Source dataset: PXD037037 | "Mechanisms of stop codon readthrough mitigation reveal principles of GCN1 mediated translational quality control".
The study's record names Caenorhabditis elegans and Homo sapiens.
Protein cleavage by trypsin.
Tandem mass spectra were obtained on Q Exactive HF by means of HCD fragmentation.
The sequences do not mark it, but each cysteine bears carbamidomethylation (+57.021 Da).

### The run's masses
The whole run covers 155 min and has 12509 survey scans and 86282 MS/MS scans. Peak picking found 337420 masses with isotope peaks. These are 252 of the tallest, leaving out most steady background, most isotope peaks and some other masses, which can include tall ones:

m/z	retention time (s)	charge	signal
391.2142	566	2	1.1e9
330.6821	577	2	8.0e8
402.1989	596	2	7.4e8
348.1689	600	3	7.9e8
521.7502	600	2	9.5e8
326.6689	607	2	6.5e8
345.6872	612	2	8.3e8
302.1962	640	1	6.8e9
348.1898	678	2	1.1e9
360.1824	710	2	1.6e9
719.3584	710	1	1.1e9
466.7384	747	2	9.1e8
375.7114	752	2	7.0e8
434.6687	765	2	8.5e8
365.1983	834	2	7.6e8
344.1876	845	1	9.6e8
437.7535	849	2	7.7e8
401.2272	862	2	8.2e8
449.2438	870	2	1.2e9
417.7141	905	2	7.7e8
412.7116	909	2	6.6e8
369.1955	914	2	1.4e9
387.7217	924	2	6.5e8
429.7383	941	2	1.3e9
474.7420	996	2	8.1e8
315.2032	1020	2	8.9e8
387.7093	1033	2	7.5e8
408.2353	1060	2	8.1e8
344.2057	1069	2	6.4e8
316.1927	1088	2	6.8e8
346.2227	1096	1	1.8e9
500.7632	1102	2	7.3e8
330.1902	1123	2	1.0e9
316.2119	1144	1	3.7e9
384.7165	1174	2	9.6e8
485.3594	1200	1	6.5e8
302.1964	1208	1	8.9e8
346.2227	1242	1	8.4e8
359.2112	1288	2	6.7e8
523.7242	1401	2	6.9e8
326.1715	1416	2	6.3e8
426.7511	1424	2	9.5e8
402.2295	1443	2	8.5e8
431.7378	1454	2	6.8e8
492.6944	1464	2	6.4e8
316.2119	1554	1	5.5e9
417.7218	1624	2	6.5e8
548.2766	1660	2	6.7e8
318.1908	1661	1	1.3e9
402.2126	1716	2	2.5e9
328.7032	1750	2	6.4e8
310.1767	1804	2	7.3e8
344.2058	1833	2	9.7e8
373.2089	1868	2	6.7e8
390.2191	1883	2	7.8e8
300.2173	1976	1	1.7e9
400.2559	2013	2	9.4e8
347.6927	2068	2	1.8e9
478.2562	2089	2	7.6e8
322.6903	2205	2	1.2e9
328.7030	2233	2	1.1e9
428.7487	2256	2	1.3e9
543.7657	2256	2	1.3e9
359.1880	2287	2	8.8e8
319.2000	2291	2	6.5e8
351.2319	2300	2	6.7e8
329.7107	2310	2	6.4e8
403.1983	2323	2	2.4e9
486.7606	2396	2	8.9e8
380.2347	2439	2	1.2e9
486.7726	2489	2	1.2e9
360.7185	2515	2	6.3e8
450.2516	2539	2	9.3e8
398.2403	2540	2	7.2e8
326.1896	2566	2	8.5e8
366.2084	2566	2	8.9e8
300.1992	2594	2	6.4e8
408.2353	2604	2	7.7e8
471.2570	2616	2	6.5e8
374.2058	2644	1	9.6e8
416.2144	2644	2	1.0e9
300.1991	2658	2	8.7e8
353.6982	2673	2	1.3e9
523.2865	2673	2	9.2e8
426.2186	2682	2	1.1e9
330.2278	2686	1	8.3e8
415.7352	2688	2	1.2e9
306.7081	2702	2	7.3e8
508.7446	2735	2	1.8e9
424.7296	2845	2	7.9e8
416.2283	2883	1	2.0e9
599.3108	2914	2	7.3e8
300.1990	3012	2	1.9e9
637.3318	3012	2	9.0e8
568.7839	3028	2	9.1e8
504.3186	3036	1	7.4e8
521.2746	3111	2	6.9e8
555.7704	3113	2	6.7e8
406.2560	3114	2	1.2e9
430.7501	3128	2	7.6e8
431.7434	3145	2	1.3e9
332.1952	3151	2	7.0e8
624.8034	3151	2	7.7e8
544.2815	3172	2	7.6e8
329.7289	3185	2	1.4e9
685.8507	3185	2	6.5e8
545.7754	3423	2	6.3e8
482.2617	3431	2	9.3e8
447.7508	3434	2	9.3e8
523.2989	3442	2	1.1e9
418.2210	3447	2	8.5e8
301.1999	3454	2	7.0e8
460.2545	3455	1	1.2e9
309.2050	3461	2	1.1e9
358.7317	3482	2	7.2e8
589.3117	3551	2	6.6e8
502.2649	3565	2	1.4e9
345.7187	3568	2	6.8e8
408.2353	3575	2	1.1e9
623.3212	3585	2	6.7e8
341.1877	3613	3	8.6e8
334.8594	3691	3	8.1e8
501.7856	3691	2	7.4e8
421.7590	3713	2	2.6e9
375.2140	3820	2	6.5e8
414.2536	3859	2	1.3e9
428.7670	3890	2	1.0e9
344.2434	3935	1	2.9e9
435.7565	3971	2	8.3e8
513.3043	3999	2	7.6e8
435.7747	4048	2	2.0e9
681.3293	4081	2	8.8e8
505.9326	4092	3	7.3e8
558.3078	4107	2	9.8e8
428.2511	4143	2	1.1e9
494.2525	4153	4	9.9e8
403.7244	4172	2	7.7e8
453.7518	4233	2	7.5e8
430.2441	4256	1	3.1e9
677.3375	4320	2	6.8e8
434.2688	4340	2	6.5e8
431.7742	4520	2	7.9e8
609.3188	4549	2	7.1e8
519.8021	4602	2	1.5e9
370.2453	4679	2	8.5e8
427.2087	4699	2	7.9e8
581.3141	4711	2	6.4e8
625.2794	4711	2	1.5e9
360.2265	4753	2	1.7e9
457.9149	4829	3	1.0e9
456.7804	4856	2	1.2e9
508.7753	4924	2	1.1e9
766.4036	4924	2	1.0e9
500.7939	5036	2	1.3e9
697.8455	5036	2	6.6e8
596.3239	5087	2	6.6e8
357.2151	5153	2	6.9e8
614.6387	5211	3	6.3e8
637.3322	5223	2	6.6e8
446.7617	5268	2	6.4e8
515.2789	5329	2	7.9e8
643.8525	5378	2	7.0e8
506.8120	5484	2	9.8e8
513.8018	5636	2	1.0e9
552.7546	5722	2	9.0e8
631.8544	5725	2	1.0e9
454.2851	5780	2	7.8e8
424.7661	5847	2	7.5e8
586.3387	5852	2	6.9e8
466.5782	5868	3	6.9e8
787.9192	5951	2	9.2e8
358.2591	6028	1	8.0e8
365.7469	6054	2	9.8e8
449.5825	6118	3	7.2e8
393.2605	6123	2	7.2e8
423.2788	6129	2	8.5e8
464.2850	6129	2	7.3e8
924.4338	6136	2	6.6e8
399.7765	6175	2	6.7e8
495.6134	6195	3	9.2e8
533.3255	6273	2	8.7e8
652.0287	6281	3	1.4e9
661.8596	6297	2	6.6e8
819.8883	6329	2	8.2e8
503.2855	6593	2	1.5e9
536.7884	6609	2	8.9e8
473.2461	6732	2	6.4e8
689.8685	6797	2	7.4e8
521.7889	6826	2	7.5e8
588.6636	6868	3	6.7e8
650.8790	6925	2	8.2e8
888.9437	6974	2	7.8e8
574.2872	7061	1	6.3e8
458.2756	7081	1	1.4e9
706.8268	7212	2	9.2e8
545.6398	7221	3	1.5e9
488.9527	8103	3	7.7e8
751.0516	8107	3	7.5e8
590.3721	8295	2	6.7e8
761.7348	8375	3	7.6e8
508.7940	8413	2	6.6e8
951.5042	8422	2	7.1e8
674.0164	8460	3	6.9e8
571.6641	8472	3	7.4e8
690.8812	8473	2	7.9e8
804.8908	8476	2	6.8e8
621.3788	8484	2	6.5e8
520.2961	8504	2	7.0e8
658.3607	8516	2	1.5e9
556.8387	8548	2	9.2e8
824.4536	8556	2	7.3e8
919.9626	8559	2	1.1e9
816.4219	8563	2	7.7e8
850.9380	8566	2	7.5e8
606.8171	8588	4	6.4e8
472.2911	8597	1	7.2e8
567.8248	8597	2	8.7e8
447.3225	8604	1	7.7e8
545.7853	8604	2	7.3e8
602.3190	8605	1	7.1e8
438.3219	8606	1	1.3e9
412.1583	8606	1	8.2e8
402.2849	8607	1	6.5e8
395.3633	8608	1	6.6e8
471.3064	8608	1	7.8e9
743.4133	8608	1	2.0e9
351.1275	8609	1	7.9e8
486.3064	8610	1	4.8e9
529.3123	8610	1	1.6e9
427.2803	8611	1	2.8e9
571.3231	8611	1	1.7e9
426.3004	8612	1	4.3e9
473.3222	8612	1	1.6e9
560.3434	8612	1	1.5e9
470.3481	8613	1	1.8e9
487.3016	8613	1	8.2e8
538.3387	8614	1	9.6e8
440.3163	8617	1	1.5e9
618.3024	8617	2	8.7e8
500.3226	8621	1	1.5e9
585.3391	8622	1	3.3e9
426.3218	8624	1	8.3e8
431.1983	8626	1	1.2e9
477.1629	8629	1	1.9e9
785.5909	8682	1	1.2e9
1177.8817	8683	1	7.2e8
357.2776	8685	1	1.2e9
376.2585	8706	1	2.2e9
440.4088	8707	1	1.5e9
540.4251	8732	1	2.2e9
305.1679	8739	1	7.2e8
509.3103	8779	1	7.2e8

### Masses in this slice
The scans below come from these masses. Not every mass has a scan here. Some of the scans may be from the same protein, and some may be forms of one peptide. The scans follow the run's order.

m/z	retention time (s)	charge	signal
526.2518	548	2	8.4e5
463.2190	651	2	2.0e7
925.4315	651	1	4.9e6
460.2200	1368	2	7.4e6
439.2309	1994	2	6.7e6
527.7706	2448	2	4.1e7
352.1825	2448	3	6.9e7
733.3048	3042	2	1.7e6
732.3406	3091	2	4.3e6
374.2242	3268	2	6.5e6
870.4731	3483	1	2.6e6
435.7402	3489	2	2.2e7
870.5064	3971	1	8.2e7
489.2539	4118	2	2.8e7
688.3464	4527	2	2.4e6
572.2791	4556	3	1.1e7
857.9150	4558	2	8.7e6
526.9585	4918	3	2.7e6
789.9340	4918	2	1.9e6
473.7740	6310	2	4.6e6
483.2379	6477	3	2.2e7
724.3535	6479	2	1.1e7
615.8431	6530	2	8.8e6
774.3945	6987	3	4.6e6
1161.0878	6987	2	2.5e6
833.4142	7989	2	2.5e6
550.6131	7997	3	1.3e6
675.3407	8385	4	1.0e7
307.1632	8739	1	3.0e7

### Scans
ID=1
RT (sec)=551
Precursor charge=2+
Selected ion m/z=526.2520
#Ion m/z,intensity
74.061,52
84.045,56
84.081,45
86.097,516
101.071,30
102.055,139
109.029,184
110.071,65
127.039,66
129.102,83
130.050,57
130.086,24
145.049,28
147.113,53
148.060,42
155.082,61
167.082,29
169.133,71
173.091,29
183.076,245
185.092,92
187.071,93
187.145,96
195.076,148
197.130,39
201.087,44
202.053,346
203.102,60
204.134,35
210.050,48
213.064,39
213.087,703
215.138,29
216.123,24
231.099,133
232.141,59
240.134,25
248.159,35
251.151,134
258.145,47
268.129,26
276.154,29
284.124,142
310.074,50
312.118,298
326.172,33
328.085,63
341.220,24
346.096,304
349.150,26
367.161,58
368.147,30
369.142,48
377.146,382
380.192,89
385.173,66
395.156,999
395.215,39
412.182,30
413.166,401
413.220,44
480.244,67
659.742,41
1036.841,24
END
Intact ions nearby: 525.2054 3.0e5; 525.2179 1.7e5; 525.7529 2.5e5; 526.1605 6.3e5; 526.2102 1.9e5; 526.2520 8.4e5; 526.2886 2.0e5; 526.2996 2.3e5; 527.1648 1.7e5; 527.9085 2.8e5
Identified fragments: none made
Top hit: no confident match

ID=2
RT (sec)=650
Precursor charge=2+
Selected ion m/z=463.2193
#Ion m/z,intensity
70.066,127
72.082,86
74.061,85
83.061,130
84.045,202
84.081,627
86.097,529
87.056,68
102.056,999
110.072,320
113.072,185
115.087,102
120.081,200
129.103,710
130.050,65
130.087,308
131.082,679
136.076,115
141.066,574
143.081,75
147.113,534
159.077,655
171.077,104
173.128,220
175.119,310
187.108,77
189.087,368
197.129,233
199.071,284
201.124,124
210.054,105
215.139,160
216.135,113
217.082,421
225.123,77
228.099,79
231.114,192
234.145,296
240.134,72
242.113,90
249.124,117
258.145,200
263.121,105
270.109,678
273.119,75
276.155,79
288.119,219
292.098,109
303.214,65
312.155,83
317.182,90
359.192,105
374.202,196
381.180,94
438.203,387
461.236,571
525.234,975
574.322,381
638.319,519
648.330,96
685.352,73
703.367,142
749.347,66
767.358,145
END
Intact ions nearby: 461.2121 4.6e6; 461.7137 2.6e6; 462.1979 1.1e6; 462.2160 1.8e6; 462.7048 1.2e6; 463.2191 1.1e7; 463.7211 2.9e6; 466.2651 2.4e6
Identified fragments:
- y1 +K, 147.113
- y2 +S, 234.145
- y3 +M(ox), 381.180
- y4 +G, 438.203
- y5 +S, 525.234
- y5^2+, 263.121
- y6 +L, 638.319
- y7 +E, 767.358
- b2 +AS, 159.077
- b3 +E, 288.119
- y1-H2O, 129.103
- y1-NH3, 130.087
- y2-H2O, 216.135
- y3-CH4SO, 317.182
- y4-CH4SO, 374.202
- y5-CH4SO, 461.236
- y6-CH4SO, 574.322
- y7-CH4SO, 703.367
- y7-H2O, 749.347
- b2-H2O, 141.066
- b3-H2O, 270.109
- a2, 131.082
- int(LS-CO), 173.128
- int(SE-CO), 189.087
- int(SE-H2O), 199.071
- int(LS), 201.124
- int(SE), 217.082
- int(LSG-H2O), 240.134
- int(LSG), 258.145
- int(SGM(ox)), 292.098
- immonium E-H2O, 84.045
- immonium K-NH3, 84.081
- immonium L/I, 86.097
- immonium E, 102.056
Top hit: ASELSGM(ox)SK, probability 0.99

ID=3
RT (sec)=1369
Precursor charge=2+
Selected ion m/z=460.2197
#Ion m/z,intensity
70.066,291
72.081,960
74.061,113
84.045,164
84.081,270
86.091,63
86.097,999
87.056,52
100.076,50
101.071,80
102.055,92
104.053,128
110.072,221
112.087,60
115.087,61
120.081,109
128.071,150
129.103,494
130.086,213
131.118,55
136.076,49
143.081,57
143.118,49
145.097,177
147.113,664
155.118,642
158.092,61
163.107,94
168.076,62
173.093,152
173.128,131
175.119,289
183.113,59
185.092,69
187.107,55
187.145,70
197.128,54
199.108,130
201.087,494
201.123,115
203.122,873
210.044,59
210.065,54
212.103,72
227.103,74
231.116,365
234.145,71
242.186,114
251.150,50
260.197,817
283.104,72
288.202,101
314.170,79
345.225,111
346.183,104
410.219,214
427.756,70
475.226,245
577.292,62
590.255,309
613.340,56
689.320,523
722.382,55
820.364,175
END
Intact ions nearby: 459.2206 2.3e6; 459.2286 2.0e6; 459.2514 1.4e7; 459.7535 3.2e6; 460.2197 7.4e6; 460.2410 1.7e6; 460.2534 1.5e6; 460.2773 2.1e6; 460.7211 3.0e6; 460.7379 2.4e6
Identified fragments:
- y1 +R, 175.119
- y3 +NG, 346.183
- y4 +E, 475.226
- y5 +D, 590.255
- y6 +V, 689.320
- y7 +M, 820.364
- b2 +VM, 231.116
- y1-NH3, 158.092
- a2, 203.122
- immonium V, 72.081
- immonium E-H2O, 84.045
- immonium N, 87.056
- immonium E, 102.055
- immonium M, 104.053
- immonium R-NH3, 112.087
Top hit: VMVDENGR, probability 0.99

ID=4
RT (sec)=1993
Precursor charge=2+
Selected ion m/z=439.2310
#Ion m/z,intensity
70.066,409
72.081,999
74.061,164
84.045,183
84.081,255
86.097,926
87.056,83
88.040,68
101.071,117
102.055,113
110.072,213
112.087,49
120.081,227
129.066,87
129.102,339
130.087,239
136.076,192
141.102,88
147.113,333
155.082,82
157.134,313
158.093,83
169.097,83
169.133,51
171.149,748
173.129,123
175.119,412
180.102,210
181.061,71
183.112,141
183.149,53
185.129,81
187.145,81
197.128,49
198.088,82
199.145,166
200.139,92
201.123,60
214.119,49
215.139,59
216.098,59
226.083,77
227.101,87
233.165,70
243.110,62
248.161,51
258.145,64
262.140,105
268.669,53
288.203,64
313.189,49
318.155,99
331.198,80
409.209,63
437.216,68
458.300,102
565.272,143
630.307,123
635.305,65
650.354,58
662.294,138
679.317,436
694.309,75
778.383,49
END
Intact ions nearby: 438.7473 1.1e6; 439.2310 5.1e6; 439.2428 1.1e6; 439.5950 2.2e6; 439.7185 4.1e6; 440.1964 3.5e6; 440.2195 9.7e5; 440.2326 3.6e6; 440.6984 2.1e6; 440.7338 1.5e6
Identified fragments:
- y1 +R, 175.119
- y3 +FD, 437.216
- y5 +GA, 565.272
- y6 +N, 679.317
- y7 +V, 778.383
- b2 +VV, 199.145
- b3 +N, 313.189
- y1-NH3, 158.093
- y6-NH3, 662.294
- a2, 171.149
- int(NGA), 243.110
- immonium V, 72.081
- immonium N, 87.056
- immonium D, 88.040
- immonium R-NH3, 112.087
- immonium F, 120.081
Top hit: VVNGAFDR, probability 0.99

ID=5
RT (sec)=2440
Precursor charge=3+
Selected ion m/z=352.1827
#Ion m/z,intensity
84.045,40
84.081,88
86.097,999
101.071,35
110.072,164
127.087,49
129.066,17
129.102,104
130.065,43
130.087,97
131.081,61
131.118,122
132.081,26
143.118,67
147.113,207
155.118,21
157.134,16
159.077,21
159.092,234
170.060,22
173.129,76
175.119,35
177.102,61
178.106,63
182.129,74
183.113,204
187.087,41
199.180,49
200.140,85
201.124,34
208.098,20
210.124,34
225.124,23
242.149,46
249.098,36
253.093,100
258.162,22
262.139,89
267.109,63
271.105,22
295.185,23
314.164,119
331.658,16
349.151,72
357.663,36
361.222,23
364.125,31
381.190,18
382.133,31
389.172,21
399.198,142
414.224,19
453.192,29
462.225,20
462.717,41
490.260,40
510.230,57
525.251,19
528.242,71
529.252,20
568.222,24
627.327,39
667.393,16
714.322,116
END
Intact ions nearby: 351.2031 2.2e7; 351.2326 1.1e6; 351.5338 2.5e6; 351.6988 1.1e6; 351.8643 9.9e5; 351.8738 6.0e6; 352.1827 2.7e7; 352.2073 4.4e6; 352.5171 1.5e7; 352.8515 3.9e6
Identified fragments:
- y1 +K, 147.113
- y2 +D, 262.139
- y3 +H, 399.198
- y4 +E, 528.242
- y5 +W, 714.322
- y5^2+, 357.663
- b2 +LQ, 242.149
- y1-H2O, 129.102
- y1-NH3, 130.087
- y3-H2O, 381.190
- y4-H2O, 510.230
- y5-NH3^2+, 349.151
- y7-H2O^2+, 462.225
- y7-NH3^2+, 462.717
- b2-NH3, 225.124
- int(EH-H2O), 249.098
- int(HD), 253.093
- int(EH), 267.109
- int(EHD-H2O), 364.125
- int(EHD), 382.133
- immonium E-H2O, 84.045
- immonium K-NH3, 84.081
- immonium L/I, 86.097
- immonium Q, 101.071
- immonium H, 110.072
- immonium W, 159.092
Top hit: LQVWEHDK, probability 0.99

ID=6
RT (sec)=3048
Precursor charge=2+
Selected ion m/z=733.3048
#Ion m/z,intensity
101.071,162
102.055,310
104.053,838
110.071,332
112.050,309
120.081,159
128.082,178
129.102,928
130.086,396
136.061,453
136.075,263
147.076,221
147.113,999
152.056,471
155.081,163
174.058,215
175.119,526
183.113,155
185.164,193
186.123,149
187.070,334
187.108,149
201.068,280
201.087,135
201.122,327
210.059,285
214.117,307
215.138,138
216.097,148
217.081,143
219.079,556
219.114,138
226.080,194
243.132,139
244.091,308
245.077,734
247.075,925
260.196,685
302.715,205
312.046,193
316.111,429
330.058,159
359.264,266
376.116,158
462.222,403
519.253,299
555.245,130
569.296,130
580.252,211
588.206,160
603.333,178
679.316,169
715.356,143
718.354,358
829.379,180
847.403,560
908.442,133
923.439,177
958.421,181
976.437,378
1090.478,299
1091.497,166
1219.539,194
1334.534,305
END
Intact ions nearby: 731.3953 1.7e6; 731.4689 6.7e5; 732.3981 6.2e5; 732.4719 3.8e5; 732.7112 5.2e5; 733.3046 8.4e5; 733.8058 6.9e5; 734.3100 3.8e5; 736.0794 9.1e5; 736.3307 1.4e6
Identified fragments:
- y1 +K, 147.113
- y2 +I, 260.196
- y3 +V, 359.264
- y5 +DE, 603.333
- y6 +D, 718.354
- y7 +E, 847.403
- y8 +E, 976.437
- y9 +N, 1090.478
- y10 +E, 1219.539
- y11 +D, 1334.534
- b2 +MD, 247.075
- b3 +E, 376.116
- y1-H2O, 129.102
- y1-NH3, 130.086
- y7-H2O, 829.379
- y8-H2O, 958.421
- a2, 219.079
- immonium E, 102.055
- immonium M, 104.053
Top hit: MDENEEDDEVIK, probability 0.99

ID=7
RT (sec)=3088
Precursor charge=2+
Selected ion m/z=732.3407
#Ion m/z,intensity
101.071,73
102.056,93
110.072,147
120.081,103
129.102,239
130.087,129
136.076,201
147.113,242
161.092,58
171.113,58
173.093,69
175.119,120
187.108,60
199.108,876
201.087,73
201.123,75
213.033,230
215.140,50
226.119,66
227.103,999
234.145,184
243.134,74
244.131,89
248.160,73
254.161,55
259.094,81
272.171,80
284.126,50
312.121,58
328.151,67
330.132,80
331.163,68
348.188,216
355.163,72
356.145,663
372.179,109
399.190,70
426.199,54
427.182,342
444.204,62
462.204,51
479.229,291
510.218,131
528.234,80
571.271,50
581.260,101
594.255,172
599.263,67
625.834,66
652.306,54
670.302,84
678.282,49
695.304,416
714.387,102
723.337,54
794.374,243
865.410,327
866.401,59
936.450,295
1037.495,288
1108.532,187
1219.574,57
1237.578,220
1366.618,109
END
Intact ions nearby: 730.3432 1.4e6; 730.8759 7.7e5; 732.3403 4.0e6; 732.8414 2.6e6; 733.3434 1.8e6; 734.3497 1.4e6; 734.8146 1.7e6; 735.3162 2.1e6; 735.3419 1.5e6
Identified fragments:
- y1 +K, 147.113
- y2 +S, 234.145
- y3 +N, 348.188
- y4 +M, 479.229
- y5 +D, 594.255
- y6 +T, 695.304
- y7 +V, 794.374
- y8 +A, 865.410
- y9 +A, 936.450
- y10 +T, 1037.495
- y11 +A, 1108.532
- y12 +E, 1237.578
- y13 +E, 1366.618
- b2 +PE, 227.103
- b3 +E, 356.145
- b4 +A, 427.182
- b5 +T, 528.234
- b6 +A, 599.263
- b7 +A, 670.302
- y1-H2O, 129.102
- y1-NH3, 130.087
- y3-NH3, 331.163
- y4-NH3, 462.204
- y6-NH3, 678.282
- y12-H2O, 1219.574
- b5-H2O, 510.218
- b6-H2O, 581.260
- a2, 199.108
- a3, 328.151
- a4, 399.190
- a6, 571.271
- parent-H2O^2+, 723.337
- int(AV), 171.113
- int(AT), 173.093
- int(EA), 201.087
- int(VT), 201.123
- int(ATA-H2O), 226.119
- int(ATA), 244.131
- int(EE), 259.094
- int(EEA-H2O), 312.121
- int(EEA), 330.132
- immonium E, 102.056
Top hit: PEEATAAVTDMNSK, probability 0.99

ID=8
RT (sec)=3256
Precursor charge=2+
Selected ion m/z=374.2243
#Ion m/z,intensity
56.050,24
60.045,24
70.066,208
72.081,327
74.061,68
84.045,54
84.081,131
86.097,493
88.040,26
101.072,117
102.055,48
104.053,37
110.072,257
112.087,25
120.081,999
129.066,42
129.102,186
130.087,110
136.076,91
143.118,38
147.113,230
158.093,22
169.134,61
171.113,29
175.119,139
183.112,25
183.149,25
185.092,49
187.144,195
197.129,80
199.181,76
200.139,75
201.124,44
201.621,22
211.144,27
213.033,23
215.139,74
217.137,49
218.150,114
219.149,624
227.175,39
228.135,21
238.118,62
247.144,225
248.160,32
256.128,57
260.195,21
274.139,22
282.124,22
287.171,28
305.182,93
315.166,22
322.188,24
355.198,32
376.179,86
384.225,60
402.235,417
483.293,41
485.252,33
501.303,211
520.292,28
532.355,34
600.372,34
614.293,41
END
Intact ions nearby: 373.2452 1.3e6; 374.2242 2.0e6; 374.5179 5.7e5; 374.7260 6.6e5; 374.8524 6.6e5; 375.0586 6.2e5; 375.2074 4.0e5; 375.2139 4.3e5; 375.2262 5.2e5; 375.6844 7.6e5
Identified fragments:
- y1 +K, 147.113
- y2 +A, 218.150
- y3 +S, 305.182
- y4 +P, 402.235
- y4^2+, 201.621
- y5 +V, 501.303
- y6 +V, 600.372
- b2 +FV, 247.144
- y1-H2O, 129.102
- y1-NH3, 130.087
- y2-H2O, 200.139
- y2-NH3, 201.124
- y3-H2O, 287.171
- y4-H2O, 384.225
- y5-H2O, 483.293
- a2, 219.149
- int(VP-CO), 169.134
- int(PS), 185.092
- int(VP), 197.129
- int(PSA-H2O), 238.118
- int(PSA), 256.128
- int(VPSA), 355.198
- immonium S, 60.045
- immonium P, 70.066
- immonium V, 72.081
- immonium K-NH3, 84.081
- immonium F, 120.081
Top hit: FVVPSAK, probability 0.99

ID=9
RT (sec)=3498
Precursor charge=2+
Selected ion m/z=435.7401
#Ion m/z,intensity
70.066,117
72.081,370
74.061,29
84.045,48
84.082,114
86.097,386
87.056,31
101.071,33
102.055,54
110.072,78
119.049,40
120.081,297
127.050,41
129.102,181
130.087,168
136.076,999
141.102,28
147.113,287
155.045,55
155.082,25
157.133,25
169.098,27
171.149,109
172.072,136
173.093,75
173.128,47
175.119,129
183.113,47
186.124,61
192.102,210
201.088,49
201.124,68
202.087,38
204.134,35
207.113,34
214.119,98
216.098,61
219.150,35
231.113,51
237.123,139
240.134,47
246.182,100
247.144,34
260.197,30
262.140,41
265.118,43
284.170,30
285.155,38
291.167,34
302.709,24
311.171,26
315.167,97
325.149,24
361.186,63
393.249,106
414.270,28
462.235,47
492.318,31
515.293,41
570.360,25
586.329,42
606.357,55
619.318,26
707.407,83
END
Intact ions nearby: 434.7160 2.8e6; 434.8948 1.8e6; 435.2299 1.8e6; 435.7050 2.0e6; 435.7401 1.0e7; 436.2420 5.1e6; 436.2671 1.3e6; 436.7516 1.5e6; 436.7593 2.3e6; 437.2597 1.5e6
Identified fragments:
- y1 +K, 147.113
- y2 +V, 246.182
- y3 +F, 393.249
- y4 +V, 492.318
- y5 +N, 606.357
- y6 +T, 707.407
- b2 +YT, 265.118
- y1-H2O, 129.102
- y1-NH3, 130.087
- a2, 237.123
- int(NV-CO), 186.124
- int(NV), 214.119
- int(TN), 216.098
- int(VF-CO), 219.150
- int(VF), 247.144
- int(TNV), 315.167
- int(NVF), 361.186
- int(TNVF), 462.235
- immonium V, 72.081
- immonium T, 74.061
- immonium K-NH3, 84.082
- immonium N, 87.056
- immonium F, 120.081
- immonium Y, 136.076
Top hit: YTNVFVK, probability 0.99

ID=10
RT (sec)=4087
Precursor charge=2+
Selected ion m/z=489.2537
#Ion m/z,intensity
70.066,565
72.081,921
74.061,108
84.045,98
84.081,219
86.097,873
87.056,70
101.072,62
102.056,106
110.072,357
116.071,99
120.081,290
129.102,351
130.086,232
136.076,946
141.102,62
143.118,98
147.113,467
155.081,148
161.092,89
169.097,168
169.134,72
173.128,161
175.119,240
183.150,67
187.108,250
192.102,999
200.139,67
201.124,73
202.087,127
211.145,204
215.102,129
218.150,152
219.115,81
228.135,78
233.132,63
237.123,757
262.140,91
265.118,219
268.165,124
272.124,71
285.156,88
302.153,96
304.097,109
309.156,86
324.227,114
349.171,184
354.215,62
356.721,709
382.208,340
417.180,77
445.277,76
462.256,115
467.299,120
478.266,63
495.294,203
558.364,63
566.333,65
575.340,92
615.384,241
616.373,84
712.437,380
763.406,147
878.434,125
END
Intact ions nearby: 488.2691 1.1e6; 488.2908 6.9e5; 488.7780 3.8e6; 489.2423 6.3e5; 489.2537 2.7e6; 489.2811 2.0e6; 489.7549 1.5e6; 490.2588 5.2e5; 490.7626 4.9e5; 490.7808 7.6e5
Identified fragments:
- y1 +K, 147.113
- y2 +D, 262.140
- y3 +S, 349.171
- y4 +L, 462.256
- y5 +L, 575.340
- y7 +GM, 763.406
- y7^2+, 382.208
- y8 +N(deam), 878.434
- b2 +VN(deam), 215.102
- b3 +G, 272.124
- y1-H2O, 129.102
- y1-NH3, 130.086
- a2, 187.108
- int(GML), 302.153
- int(N(deam)GM), 304.097
- int(N(deam)GML), 417.180
- immonium V, 72.081
- immonium K-NH3, 84.081
- immonium L/I, 86.097
Top hit: VN(deam)GMLLSDK, probability 0.99

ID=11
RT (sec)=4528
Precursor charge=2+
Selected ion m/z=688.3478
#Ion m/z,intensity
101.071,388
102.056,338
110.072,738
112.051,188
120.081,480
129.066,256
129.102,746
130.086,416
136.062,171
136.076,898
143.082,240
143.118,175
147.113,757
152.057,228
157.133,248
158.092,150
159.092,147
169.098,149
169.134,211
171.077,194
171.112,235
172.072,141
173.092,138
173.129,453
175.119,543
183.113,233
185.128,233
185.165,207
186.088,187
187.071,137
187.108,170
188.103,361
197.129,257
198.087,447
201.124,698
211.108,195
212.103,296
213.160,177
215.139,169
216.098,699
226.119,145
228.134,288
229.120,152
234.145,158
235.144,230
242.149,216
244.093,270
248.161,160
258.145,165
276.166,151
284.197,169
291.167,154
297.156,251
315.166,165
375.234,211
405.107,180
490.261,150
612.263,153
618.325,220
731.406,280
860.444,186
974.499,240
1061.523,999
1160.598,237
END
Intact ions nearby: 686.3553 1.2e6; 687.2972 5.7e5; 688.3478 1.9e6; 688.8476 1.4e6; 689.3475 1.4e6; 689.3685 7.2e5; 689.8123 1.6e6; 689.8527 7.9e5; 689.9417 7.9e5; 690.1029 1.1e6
Identified fragments:
- y1 +R, 175.119
- y2 +T, 276.166
- y3 +V, 375.234
- y4 +D, 490.261
- y5 +Q, 618.325
- y6 +L, 731.406
- y7 +E, 860.444
- y8 +N, 974.499
- y9 +S, 1061.523
- y10 +V, 1160.598
- b2 +NT, 216.098
- b3 +V, 315.166
- y1-NH3, 158.092
- b2-H2O, 198.087
- b3-H2O, 297.156
- a2, 188.103
- immonium Q, 101.071
- immonium E, 102.056
Top hit: NTVSNELQDVTR, probability 0.99

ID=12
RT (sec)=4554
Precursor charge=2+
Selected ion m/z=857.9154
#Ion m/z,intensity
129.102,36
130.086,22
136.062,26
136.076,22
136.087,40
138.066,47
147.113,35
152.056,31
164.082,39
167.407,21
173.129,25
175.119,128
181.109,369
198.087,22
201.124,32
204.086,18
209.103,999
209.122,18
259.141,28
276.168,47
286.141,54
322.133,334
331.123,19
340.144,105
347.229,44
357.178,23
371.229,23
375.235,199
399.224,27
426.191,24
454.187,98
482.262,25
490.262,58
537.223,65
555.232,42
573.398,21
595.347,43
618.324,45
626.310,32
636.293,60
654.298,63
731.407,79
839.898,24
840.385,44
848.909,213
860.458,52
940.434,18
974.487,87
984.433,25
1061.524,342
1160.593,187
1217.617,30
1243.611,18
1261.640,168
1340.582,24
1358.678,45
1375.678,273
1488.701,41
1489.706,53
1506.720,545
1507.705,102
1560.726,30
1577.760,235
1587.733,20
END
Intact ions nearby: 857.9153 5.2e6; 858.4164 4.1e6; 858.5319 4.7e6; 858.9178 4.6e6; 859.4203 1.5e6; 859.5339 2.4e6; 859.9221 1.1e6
Relative to scan 11, this peptide measures about 339.14 Da heavier. The peaks in common include that scan's y3, y4, y5, y6, y7, y8, y9 and y10. Moved by the same mass: that scan's b2 to 555.232 (b5 here), b3 to 654.298 (b6 here).
Identified fragments:
- y1 +R, 175.119
- y2 +T, 276.168
- y3 +V, 375.235
- y4 +D, 490.262
- y5 +Q, 618.324
- y6 +L, 731.407
- y7 +E, 860.458
- y8 +N, 974.487
- y9 +S, 1061.524
- y10 +V, 1160.593
- y11 +T, 1261.640
- y12 +N, 1375.678
- y13 +M, 1506.720
- y14 +A, 1577.760
- b2 +HA, 209.103
- b3 +M, 340.144
- b4 +N, 454.187
- b5 +T, 555.232
- b6 +V, 654.298
- b9 +SNE, 984.433
- b12 +LQD, 1340.582
- y2-NH3, 259.141
- y13-H2O, 1488.701
- y13-NH3, 1489.706
- y14-NH3, 1560.726
- b3-H2O, 322.133
- b5-H2O, 537.223
- b6-H2O, 636.293
- a2, 181.109
- a4, 426.191
- a6, 626.310
- parent-H2O^2+, 848.909
- int(TV-CO), 173.129
- int(TV), 201.124
- int(SNE), 331.123
- int(NEL), 357.178
Top hit: HAMNTVSNELQDVTR, probability 0.99

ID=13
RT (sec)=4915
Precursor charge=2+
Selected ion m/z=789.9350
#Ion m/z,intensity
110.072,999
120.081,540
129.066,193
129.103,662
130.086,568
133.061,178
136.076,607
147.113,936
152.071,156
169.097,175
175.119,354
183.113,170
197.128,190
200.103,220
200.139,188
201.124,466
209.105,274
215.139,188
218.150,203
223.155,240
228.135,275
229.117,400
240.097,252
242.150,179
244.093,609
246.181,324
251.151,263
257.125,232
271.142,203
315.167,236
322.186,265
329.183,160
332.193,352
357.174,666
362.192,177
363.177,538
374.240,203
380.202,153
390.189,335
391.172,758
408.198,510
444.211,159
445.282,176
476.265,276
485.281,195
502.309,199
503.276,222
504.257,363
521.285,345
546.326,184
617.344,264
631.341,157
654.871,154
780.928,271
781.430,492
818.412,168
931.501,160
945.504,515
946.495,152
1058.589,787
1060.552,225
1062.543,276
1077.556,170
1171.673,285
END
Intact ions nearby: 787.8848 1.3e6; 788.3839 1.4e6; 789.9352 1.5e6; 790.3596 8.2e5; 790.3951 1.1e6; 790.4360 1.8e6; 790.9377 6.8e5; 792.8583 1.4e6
Identified fragments:
- y1 +K, 147.113
- y2 +V, 246.181
- y3 +Q, 374.240
- y5 +EQ, 631.341
- y8 +SNL, 945.504
- y9 +I, 1058.589
- y10 +I, 1171.673
- y11^2+ +H, 654.871
- b2 +QA, 200.103
- b3 +A, 271.142
- b4 +H, 408.198
- b5 +I, 521.285
- b10, 1077.556
- y1-H2O, 129.103
- y1-NH3, 130.086
- b4-H2O, 390.189
- b4-NH3, 391.172
- b5-H2O, 503.276
- b5-NH3, 504.257
- b6-NH3, 617.344
- b8-NH3, 818.412
- b9-NH3, 931.501
- b10-NH3, 1060.552
- a4, 380.202
- parent-H2O^2+, 780.928
- parent-NH3^2+, 781.430
- int(IS-H2O), 183.113
- int(NL-CO), 200.139
- int(IS), 201.124
- int(AH), 209.105
- int(HI-CO), 223.155
- int(NL), 228.135
- int(HI), 251.151
- int(QQ), 257.125
- int(ISN), 315.167
- int(AHI), 322.186
- int(SNLE), 444.211
- immonium H, 110.072
Top hit: QAAHIISNLEQQVK, probability 0.99

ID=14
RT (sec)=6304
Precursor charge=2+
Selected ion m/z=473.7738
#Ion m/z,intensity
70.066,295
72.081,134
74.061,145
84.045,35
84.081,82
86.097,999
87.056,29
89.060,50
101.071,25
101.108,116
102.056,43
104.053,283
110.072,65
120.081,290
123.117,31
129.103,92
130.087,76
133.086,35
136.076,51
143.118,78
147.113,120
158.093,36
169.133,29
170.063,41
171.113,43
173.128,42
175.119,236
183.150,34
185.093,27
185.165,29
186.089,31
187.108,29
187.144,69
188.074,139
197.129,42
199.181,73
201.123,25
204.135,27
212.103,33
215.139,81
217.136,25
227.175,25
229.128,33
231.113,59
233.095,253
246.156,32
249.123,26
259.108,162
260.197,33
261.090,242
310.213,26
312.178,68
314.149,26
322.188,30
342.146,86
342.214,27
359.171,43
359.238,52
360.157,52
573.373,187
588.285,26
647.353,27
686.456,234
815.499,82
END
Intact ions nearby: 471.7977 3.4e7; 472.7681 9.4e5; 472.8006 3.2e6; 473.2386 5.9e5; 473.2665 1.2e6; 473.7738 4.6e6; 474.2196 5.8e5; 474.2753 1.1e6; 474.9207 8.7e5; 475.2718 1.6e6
Identified fragments:
- y1 +R, 175.119
- y2 +A, 246.156
- y3 +I, 359.238
- y5 +TL, 573.373
- y6 +L, 686.456
- y7 +E, 815.499
- b2 +ME, 261.090
- y1-NH3, 158.093
- y2-NH3, 229.128
- y3-NH3, 342.214
- a2, 233.095
- int(LT-CO), 187.144
- int(LT-H2O), 197.129
- int(LI-CO), 199.181
- int(LT), 215.139
- int(LI), 227.175
- immonium T, 74.061
- immonium E-H2O, 84.045
- immonium L/I, 86.097
- immonium E, 102.056
- immonium M, 104.053
Top hit: MELTLIAR, probability 0.99

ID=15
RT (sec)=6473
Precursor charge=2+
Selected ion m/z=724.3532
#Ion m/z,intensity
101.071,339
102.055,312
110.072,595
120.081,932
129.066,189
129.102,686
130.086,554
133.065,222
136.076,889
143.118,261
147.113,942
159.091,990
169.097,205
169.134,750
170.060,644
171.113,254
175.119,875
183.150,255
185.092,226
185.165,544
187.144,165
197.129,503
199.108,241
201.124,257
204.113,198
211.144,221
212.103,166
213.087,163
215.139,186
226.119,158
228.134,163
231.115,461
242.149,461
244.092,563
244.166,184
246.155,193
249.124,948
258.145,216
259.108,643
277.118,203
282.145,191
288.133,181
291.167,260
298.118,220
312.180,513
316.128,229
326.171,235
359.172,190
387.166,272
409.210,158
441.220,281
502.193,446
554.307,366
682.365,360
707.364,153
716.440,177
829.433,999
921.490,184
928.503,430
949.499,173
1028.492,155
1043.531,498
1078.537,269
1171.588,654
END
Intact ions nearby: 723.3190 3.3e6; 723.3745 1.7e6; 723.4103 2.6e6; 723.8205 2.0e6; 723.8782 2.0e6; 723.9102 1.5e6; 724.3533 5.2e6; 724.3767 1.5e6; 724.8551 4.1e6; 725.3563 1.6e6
Identified fragments:
- y1 +R, 175.119
- y2 +H, 312.180
- y3 +E, 441.220
- y4 +L, 554.307
- y5 +Q, 682.365
- y6 +F, 829.433
- y7 +V, 928.503
- y8 +D, 1043.531
- y10 +GA, 1171.588
- b2 +EF, 277.118
- b2-H2O, 259.108
- b3-H2O, 316.128
- b4-H2O, 387.166
- b5-H2O, 502.193
- a1, 102.055
- a2, 249.124
- int(GAD), 244.092
- immonium Q, 101.071
- immonium H, 110.072
- immonium F, 120.081
Top hit: EFGADVFQLEHR, probability 0.99

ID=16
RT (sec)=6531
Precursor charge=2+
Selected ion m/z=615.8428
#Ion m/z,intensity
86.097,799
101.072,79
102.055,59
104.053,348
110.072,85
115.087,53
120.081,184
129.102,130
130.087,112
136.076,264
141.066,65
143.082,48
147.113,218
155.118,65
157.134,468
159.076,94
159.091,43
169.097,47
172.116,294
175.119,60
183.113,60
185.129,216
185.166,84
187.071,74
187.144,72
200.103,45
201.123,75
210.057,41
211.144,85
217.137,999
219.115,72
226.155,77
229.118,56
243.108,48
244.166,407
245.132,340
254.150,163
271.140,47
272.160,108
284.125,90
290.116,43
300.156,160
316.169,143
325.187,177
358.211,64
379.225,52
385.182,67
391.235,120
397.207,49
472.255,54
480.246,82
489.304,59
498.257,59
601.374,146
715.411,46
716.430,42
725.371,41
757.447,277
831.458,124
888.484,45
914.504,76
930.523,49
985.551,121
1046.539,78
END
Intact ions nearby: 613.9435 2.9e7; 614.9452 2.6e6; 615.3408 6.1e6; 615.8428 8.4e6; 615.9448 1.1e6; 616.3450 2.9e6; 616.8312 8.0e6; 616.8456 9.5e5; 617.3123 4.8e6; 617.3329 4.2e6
Identified fragments:
- y1 +K, 147.113
- y7, 757.447
- y7^2+, 379.225
- y8 +M, 888.484
- b2 +AI, 185.129
- b3 +S, 272.160
- y1-H2O, 129.102
- y1-NH3, 130.087
- b3-H2O, 254.150
- b4-H2O, 325.187
- a2, 157.134
- a3, 244.166
- int(PAD), 284.125
- int(SAM), 290.116
- int(ADL), 300.156
- int(PADL), 397.207
- int(PADLT), 498.257
- immonium L/I, 86.097
- immonium M, 104.053
Top hit: AISAMPADLTIK, probability 0.90
Probably co-isolated: MLAAQNPLFPK, 2+, precursor 615.34. Ions: b2 245.132, b3 316.169, y3 391.235, y5 601.374, y6 715.411, y8 914.504, y9 985.551

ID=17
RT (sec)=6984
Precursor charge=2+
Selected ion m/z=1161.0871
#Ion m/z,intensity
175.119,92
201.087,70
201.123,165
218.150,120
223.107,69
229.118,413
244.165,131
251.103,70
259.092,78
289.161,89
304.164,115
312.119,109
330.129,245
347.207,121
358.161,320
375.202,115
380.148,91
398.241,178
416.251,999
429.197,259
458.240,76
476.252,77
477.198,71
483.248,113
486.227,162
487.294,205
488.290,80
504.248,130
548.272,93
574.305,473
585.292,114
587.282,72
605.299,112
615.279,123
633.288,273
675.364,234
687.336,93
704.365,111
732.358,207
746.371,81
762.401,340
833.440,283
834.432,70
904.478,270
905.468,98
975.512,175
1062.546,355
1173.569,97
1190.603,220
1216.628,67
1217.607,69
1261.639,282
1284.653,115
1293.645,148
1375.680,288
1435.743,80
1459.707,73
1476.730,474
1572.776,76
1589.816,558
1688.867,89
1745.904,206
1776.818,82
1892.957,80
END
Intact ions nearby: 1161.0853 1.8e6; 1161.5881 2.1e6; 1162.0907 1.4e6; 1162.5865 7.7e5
Identified fragments:
- y2 +AK, 218.150
- y4 +PT, 416.251
- y7 +TSA, 675.364
- y8 +S, 762.401
- y9 +A, 833.440
- y10 +A, 904.478
- y11 +A, 975.512
- y12 +S, 1062.546
- y13 +Q, 1190.603
- y14 +A, 1261.639
- y15 +N, 1375.680
- y16 +T, 1476.730
- y17 +L, 1589.816
- y19 +GV, 1745.904
- y20 +F, 1892.957
- b2 +VE, 229.118
- b3 +E, 358.161
- b4 +A, 429.197
- b6 +FG, 633.288
- b7 +V, 732.358
- y4-H2O, 398.241
- y13-NH3, 1173.569
- y16-NH3, 1459.707
- y17-NH3, 1572.776
- b6-H2O, 615.279
- a2, 201.123
- a7, 704.365
- int(EA), 201.087
- int(EE), 259.092
- int(FGV), 304.164
- int(EEA-H2O), 312.119
- int(EEA), 330.129
- int(AFGV), 375.202
- int(EEAF), 477.198
Top hit: VEEAFGVLTNAQSAAASTSAPTAK, probability 0.99

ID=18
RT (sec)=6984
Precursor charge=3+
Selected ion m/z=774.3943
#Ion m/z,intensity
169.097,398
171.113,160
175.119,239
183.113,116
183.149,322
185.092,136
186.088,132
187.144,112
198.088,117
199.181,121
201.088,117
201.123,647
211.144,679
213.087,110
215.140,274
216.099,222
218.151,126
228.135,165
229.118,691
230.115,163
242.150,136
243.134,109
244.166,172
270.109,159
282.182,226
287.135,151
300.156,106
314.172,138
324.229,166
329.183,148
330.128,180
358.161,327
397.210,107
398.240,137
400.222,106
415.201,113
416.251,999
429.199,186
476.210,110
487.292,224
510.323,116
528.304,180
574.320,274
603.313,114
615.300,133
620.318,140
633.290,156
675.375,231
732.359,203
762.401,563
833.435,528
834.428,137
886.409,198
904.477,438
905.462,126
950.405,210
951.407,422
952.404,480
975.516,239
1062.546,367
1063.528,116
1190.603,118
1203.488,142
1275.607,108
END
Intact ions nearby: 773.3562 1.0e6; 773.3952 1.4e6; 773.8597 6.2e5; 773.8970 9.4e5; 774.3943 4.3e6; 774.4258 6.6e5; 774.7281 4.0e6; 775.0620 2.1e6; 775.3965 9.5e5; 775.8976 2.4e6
The same neutral mass as scan 17, in a different charge state and at about the same time. Recurring here: that scan's y4, y7, y8, y9, y10, y11, y12 and y13.
Identified fragments:
- y2 +AK, 218.151
- y4 +PT, 416.251
- y5 +A, 487.292
- y6 +S, 574.320
- y7 +T, 675.375
- y8 +S, 762.401
- y9 +A, 833.435
- y10 +A, 904.477
- y11 +A, 975.516
- y12 +S, 1062.546
- y13 +Q, 1190.603
- b2 +VE, 229.118
- b3 +E, 358.161
- b4 +A, 429.199
- b6 +FG, 633.290
- b7 +V, 732.359
- y4-H2O, 398.240
- y7-H2O^2+, 329.183
- a2, 201.123
- int(AP), 169.097
- int(NA), 186.088
- int(LT-CO), 187.144
- int(TN-H2O), 198.088
- int(EA), 201.088
- int(LT), 215.140
- int(TN), 216.099
- int(SAA), 230.115
- int(TNA), 287.135
- int(EEA), 330.128
- int(LTNA), 400.222
Top hit: VEEAFGVLTNAQSAAASTSAPTAK, probability 0.99

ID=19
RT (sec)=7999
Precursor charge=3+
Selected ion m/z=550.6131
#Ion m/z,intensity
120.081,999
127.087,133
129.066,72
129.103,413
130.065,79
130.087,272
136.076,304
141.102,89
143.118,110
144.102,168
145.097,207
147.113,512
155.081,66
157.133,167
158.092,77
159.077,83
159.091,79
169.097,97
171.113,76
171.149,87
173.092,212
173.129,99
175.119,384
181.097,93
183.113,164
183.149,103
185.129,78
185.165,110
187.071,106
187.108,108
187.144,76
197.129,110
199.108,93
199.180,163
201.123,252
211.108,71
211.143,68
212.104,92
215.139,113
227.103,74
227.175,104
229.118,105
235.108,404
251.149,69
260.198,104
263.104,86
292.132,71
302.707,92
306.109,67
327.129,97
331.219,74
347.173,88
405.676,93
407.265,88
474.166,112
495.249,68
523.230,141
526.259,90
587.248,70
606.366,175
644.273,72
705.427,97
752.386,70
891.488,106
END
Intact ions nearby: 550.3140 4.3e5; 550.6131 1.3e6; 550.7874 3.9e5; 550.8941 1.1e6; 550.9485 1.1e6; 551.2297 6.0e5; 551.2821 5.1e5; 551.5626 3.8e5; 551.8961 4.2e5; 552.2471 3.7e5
Identified fragments:
- y1 +K, 147.113
- y2 +I, 260.198
- y3 +F, 407.265
- y5 +AQ, 606.366
- y6 +V, 705.427
- y8 +GE, 891.488
- b2 +AT, 173.092
- y1-H2O, 129.103
- y1-NH3, 130.087
- b2-H2O, 155.081
- a2, 145.097
- int(PND), 327.129
- int(AQF), 347.173
- int(PNDM(ox)), 474.166
- int(PNDM(ox)I), 587.248
- int(PNDM(ox)IG), 644.273
- immonium F, 120.081
Top hit: ATPNDM(ox)IGEVAQFIK, probability 0.99

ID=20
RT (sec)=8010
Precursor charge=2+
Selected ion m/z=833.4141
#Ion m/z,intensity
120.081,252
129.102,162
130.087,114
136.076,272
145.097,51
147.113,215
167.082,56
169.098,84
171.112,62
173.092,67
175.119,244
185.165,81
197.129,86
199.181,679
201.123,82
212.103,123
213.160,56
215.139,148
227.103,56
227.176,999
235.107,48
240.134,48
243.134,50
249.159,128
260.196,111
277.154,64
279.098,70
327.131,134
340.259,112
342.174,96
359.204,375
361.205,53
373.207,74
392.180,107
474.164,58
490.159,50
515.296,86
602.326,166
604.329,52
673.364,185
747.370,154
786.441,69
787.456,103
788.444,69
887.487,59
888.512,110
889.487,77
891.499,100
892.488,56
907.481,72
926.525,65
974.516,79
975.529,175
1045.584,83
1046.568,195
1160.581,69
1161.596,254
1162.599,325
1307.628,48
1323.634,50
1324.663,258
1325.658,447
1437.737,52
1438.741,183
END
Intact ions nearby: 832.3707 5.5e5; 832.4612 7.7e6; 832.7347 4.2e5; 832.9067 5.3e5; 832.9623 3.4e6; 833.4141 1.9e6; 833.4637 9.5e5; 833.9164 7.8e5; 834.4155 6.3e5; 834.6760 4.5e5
Identified fragments:
- y1 +K, 147.113
- y2 +I, 260.196
- y8, 891.499
- y13^2+, 747.370
- b2 +AT, 173.092
- y1-H2O, 129.102
- y1-NH3, 130.087
- a2, 145.097
- immonium F, 120.081
Top hit: ATPNDM(diox)IGEVAQFIK, probability 0.40

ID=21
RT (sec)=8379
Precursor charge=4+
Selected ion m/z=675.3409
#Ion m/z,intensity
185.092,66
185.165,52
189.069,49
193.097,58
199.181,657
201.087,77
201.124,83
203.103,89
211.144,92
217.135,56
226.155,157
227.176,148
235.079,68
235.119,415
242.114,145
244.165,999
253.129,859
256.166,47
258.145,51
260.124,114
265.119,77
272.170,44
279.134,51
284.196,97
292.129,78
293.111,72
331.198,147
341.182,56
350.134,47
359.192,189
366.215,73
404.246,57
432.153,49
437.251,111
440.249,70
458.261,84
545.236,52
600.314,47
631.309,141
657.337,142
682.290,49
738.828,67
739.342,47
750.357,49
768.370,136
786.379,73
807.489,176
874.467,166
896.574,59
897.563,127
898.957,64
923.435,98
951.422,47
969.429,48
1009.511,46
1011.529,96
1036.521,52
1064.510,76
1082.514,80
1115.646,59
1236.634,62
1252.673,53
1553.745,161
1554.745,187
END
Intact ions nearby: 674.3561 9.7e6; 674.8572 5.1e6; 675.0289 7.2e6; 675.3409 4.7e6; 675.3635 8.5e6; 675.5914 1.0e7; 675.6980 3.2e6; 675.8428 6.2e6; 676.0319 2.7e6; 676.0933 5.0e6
Identified fragments: none made
Top hit: no peptide assigned

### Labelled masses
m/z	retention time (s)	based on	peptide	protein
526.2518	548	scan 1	unlabelled	-
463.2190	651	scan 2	ASELSGM(ox)SK	sec-22
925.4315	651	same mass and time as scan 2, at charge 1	ASELSGM(ox)SK	sec-22
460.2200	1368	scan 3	VMVDENGR	pab-2
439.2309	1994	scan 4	VVNGAFDR	rpn-2
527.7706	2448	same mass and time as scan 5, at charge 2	LQVWEHDK	TransThyretin-Related family domain (O61522)
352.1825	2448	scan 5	LQVWEHDK	TransThyretin-Related family domain (O61522)
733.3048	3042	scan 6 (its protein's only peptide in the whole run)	MDENEEDDEVIK	Small integral membrane protein 15 (D7SFL9) (rests on one peptide)
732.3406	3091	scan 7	PEEATAAVTDMNSK	pab-2
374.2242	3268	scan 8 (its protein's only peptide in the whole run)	FVVPSAK	sur-6 (rests on one peptide)
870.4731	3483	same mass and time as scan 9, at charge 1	YTNVFVK	pab-2
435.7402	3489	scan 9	YTNVFVK	pab-2
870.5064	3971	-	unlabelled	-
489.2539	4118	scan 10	VN(deam)GMLLSDK	pab-2
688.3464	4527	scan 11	NTVSNELQDVTR	sec-22
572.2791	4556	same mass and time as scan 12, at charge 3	HAMNTVSNELQDVTR	sec-22
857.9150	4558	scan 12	HAMNTVSNELQDVTR	sec-22
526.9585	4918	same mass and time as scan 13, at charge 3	QAAHIISNLEQQVK	nol-16
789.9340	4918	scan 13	QAAHIISNLEQQVK	nol-16
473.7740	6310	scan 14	MELTLIAR	sec-22
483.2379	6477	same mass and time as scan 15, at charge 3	EFGADVFQLEHR	C26B9.5
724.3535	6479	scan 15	EFGADVFQLEHR	C26B9.5
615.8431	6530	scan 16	AISAMPADLTIK	rpn-2
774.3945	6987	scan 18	VEEAFGVLTNAQSAAASTSAPTAK	pab-2
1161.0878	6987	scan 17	VEEAFGVLTNAQSAAASTSAPTAK	pab-2
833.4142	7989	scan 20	ATPNDM(diox)IGEVAQFIK (only a guess)	TransThyretin-Related family domain (O61522), if the peptide is right
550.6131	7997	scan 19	ATPNDM(ox)IGEVAQFIK	TransThyretin-Related family domain (O61522)
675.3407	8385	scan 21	unlabelled	-
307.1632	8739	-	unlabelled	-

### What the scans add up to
- Scans 2, 11, 12 and 14: 4 peptides of Vesicle-trafficking protein SEC22b (sec-22, Q94241). These scans cover residues 1-8, 132-146 and 169-177 of its 214 residues.
- Scans 3, 7, 9, 10, 17 and 18: 5 peptides of Polyadenylate-binding protein (pab-2, Q19579). These scans cover residues 205-213, 237-243, 374-381, 393-406 and 668-691 of its 692 residues.
- Scans 4 and 16: 2 peptides of 26S proteasome non-ATPase regulatory subunit 1 (rpn-2, Q18115). These scans cover residues 181-192 and 204-211 of its 965 residues.
- Scans 5 and 19: 2 peptides of TransThyretin-Related family domain (CELE_F17E9.4, O61522). These scans cover residues 49-71 of its 141 residues. Scan 20 may belong here too.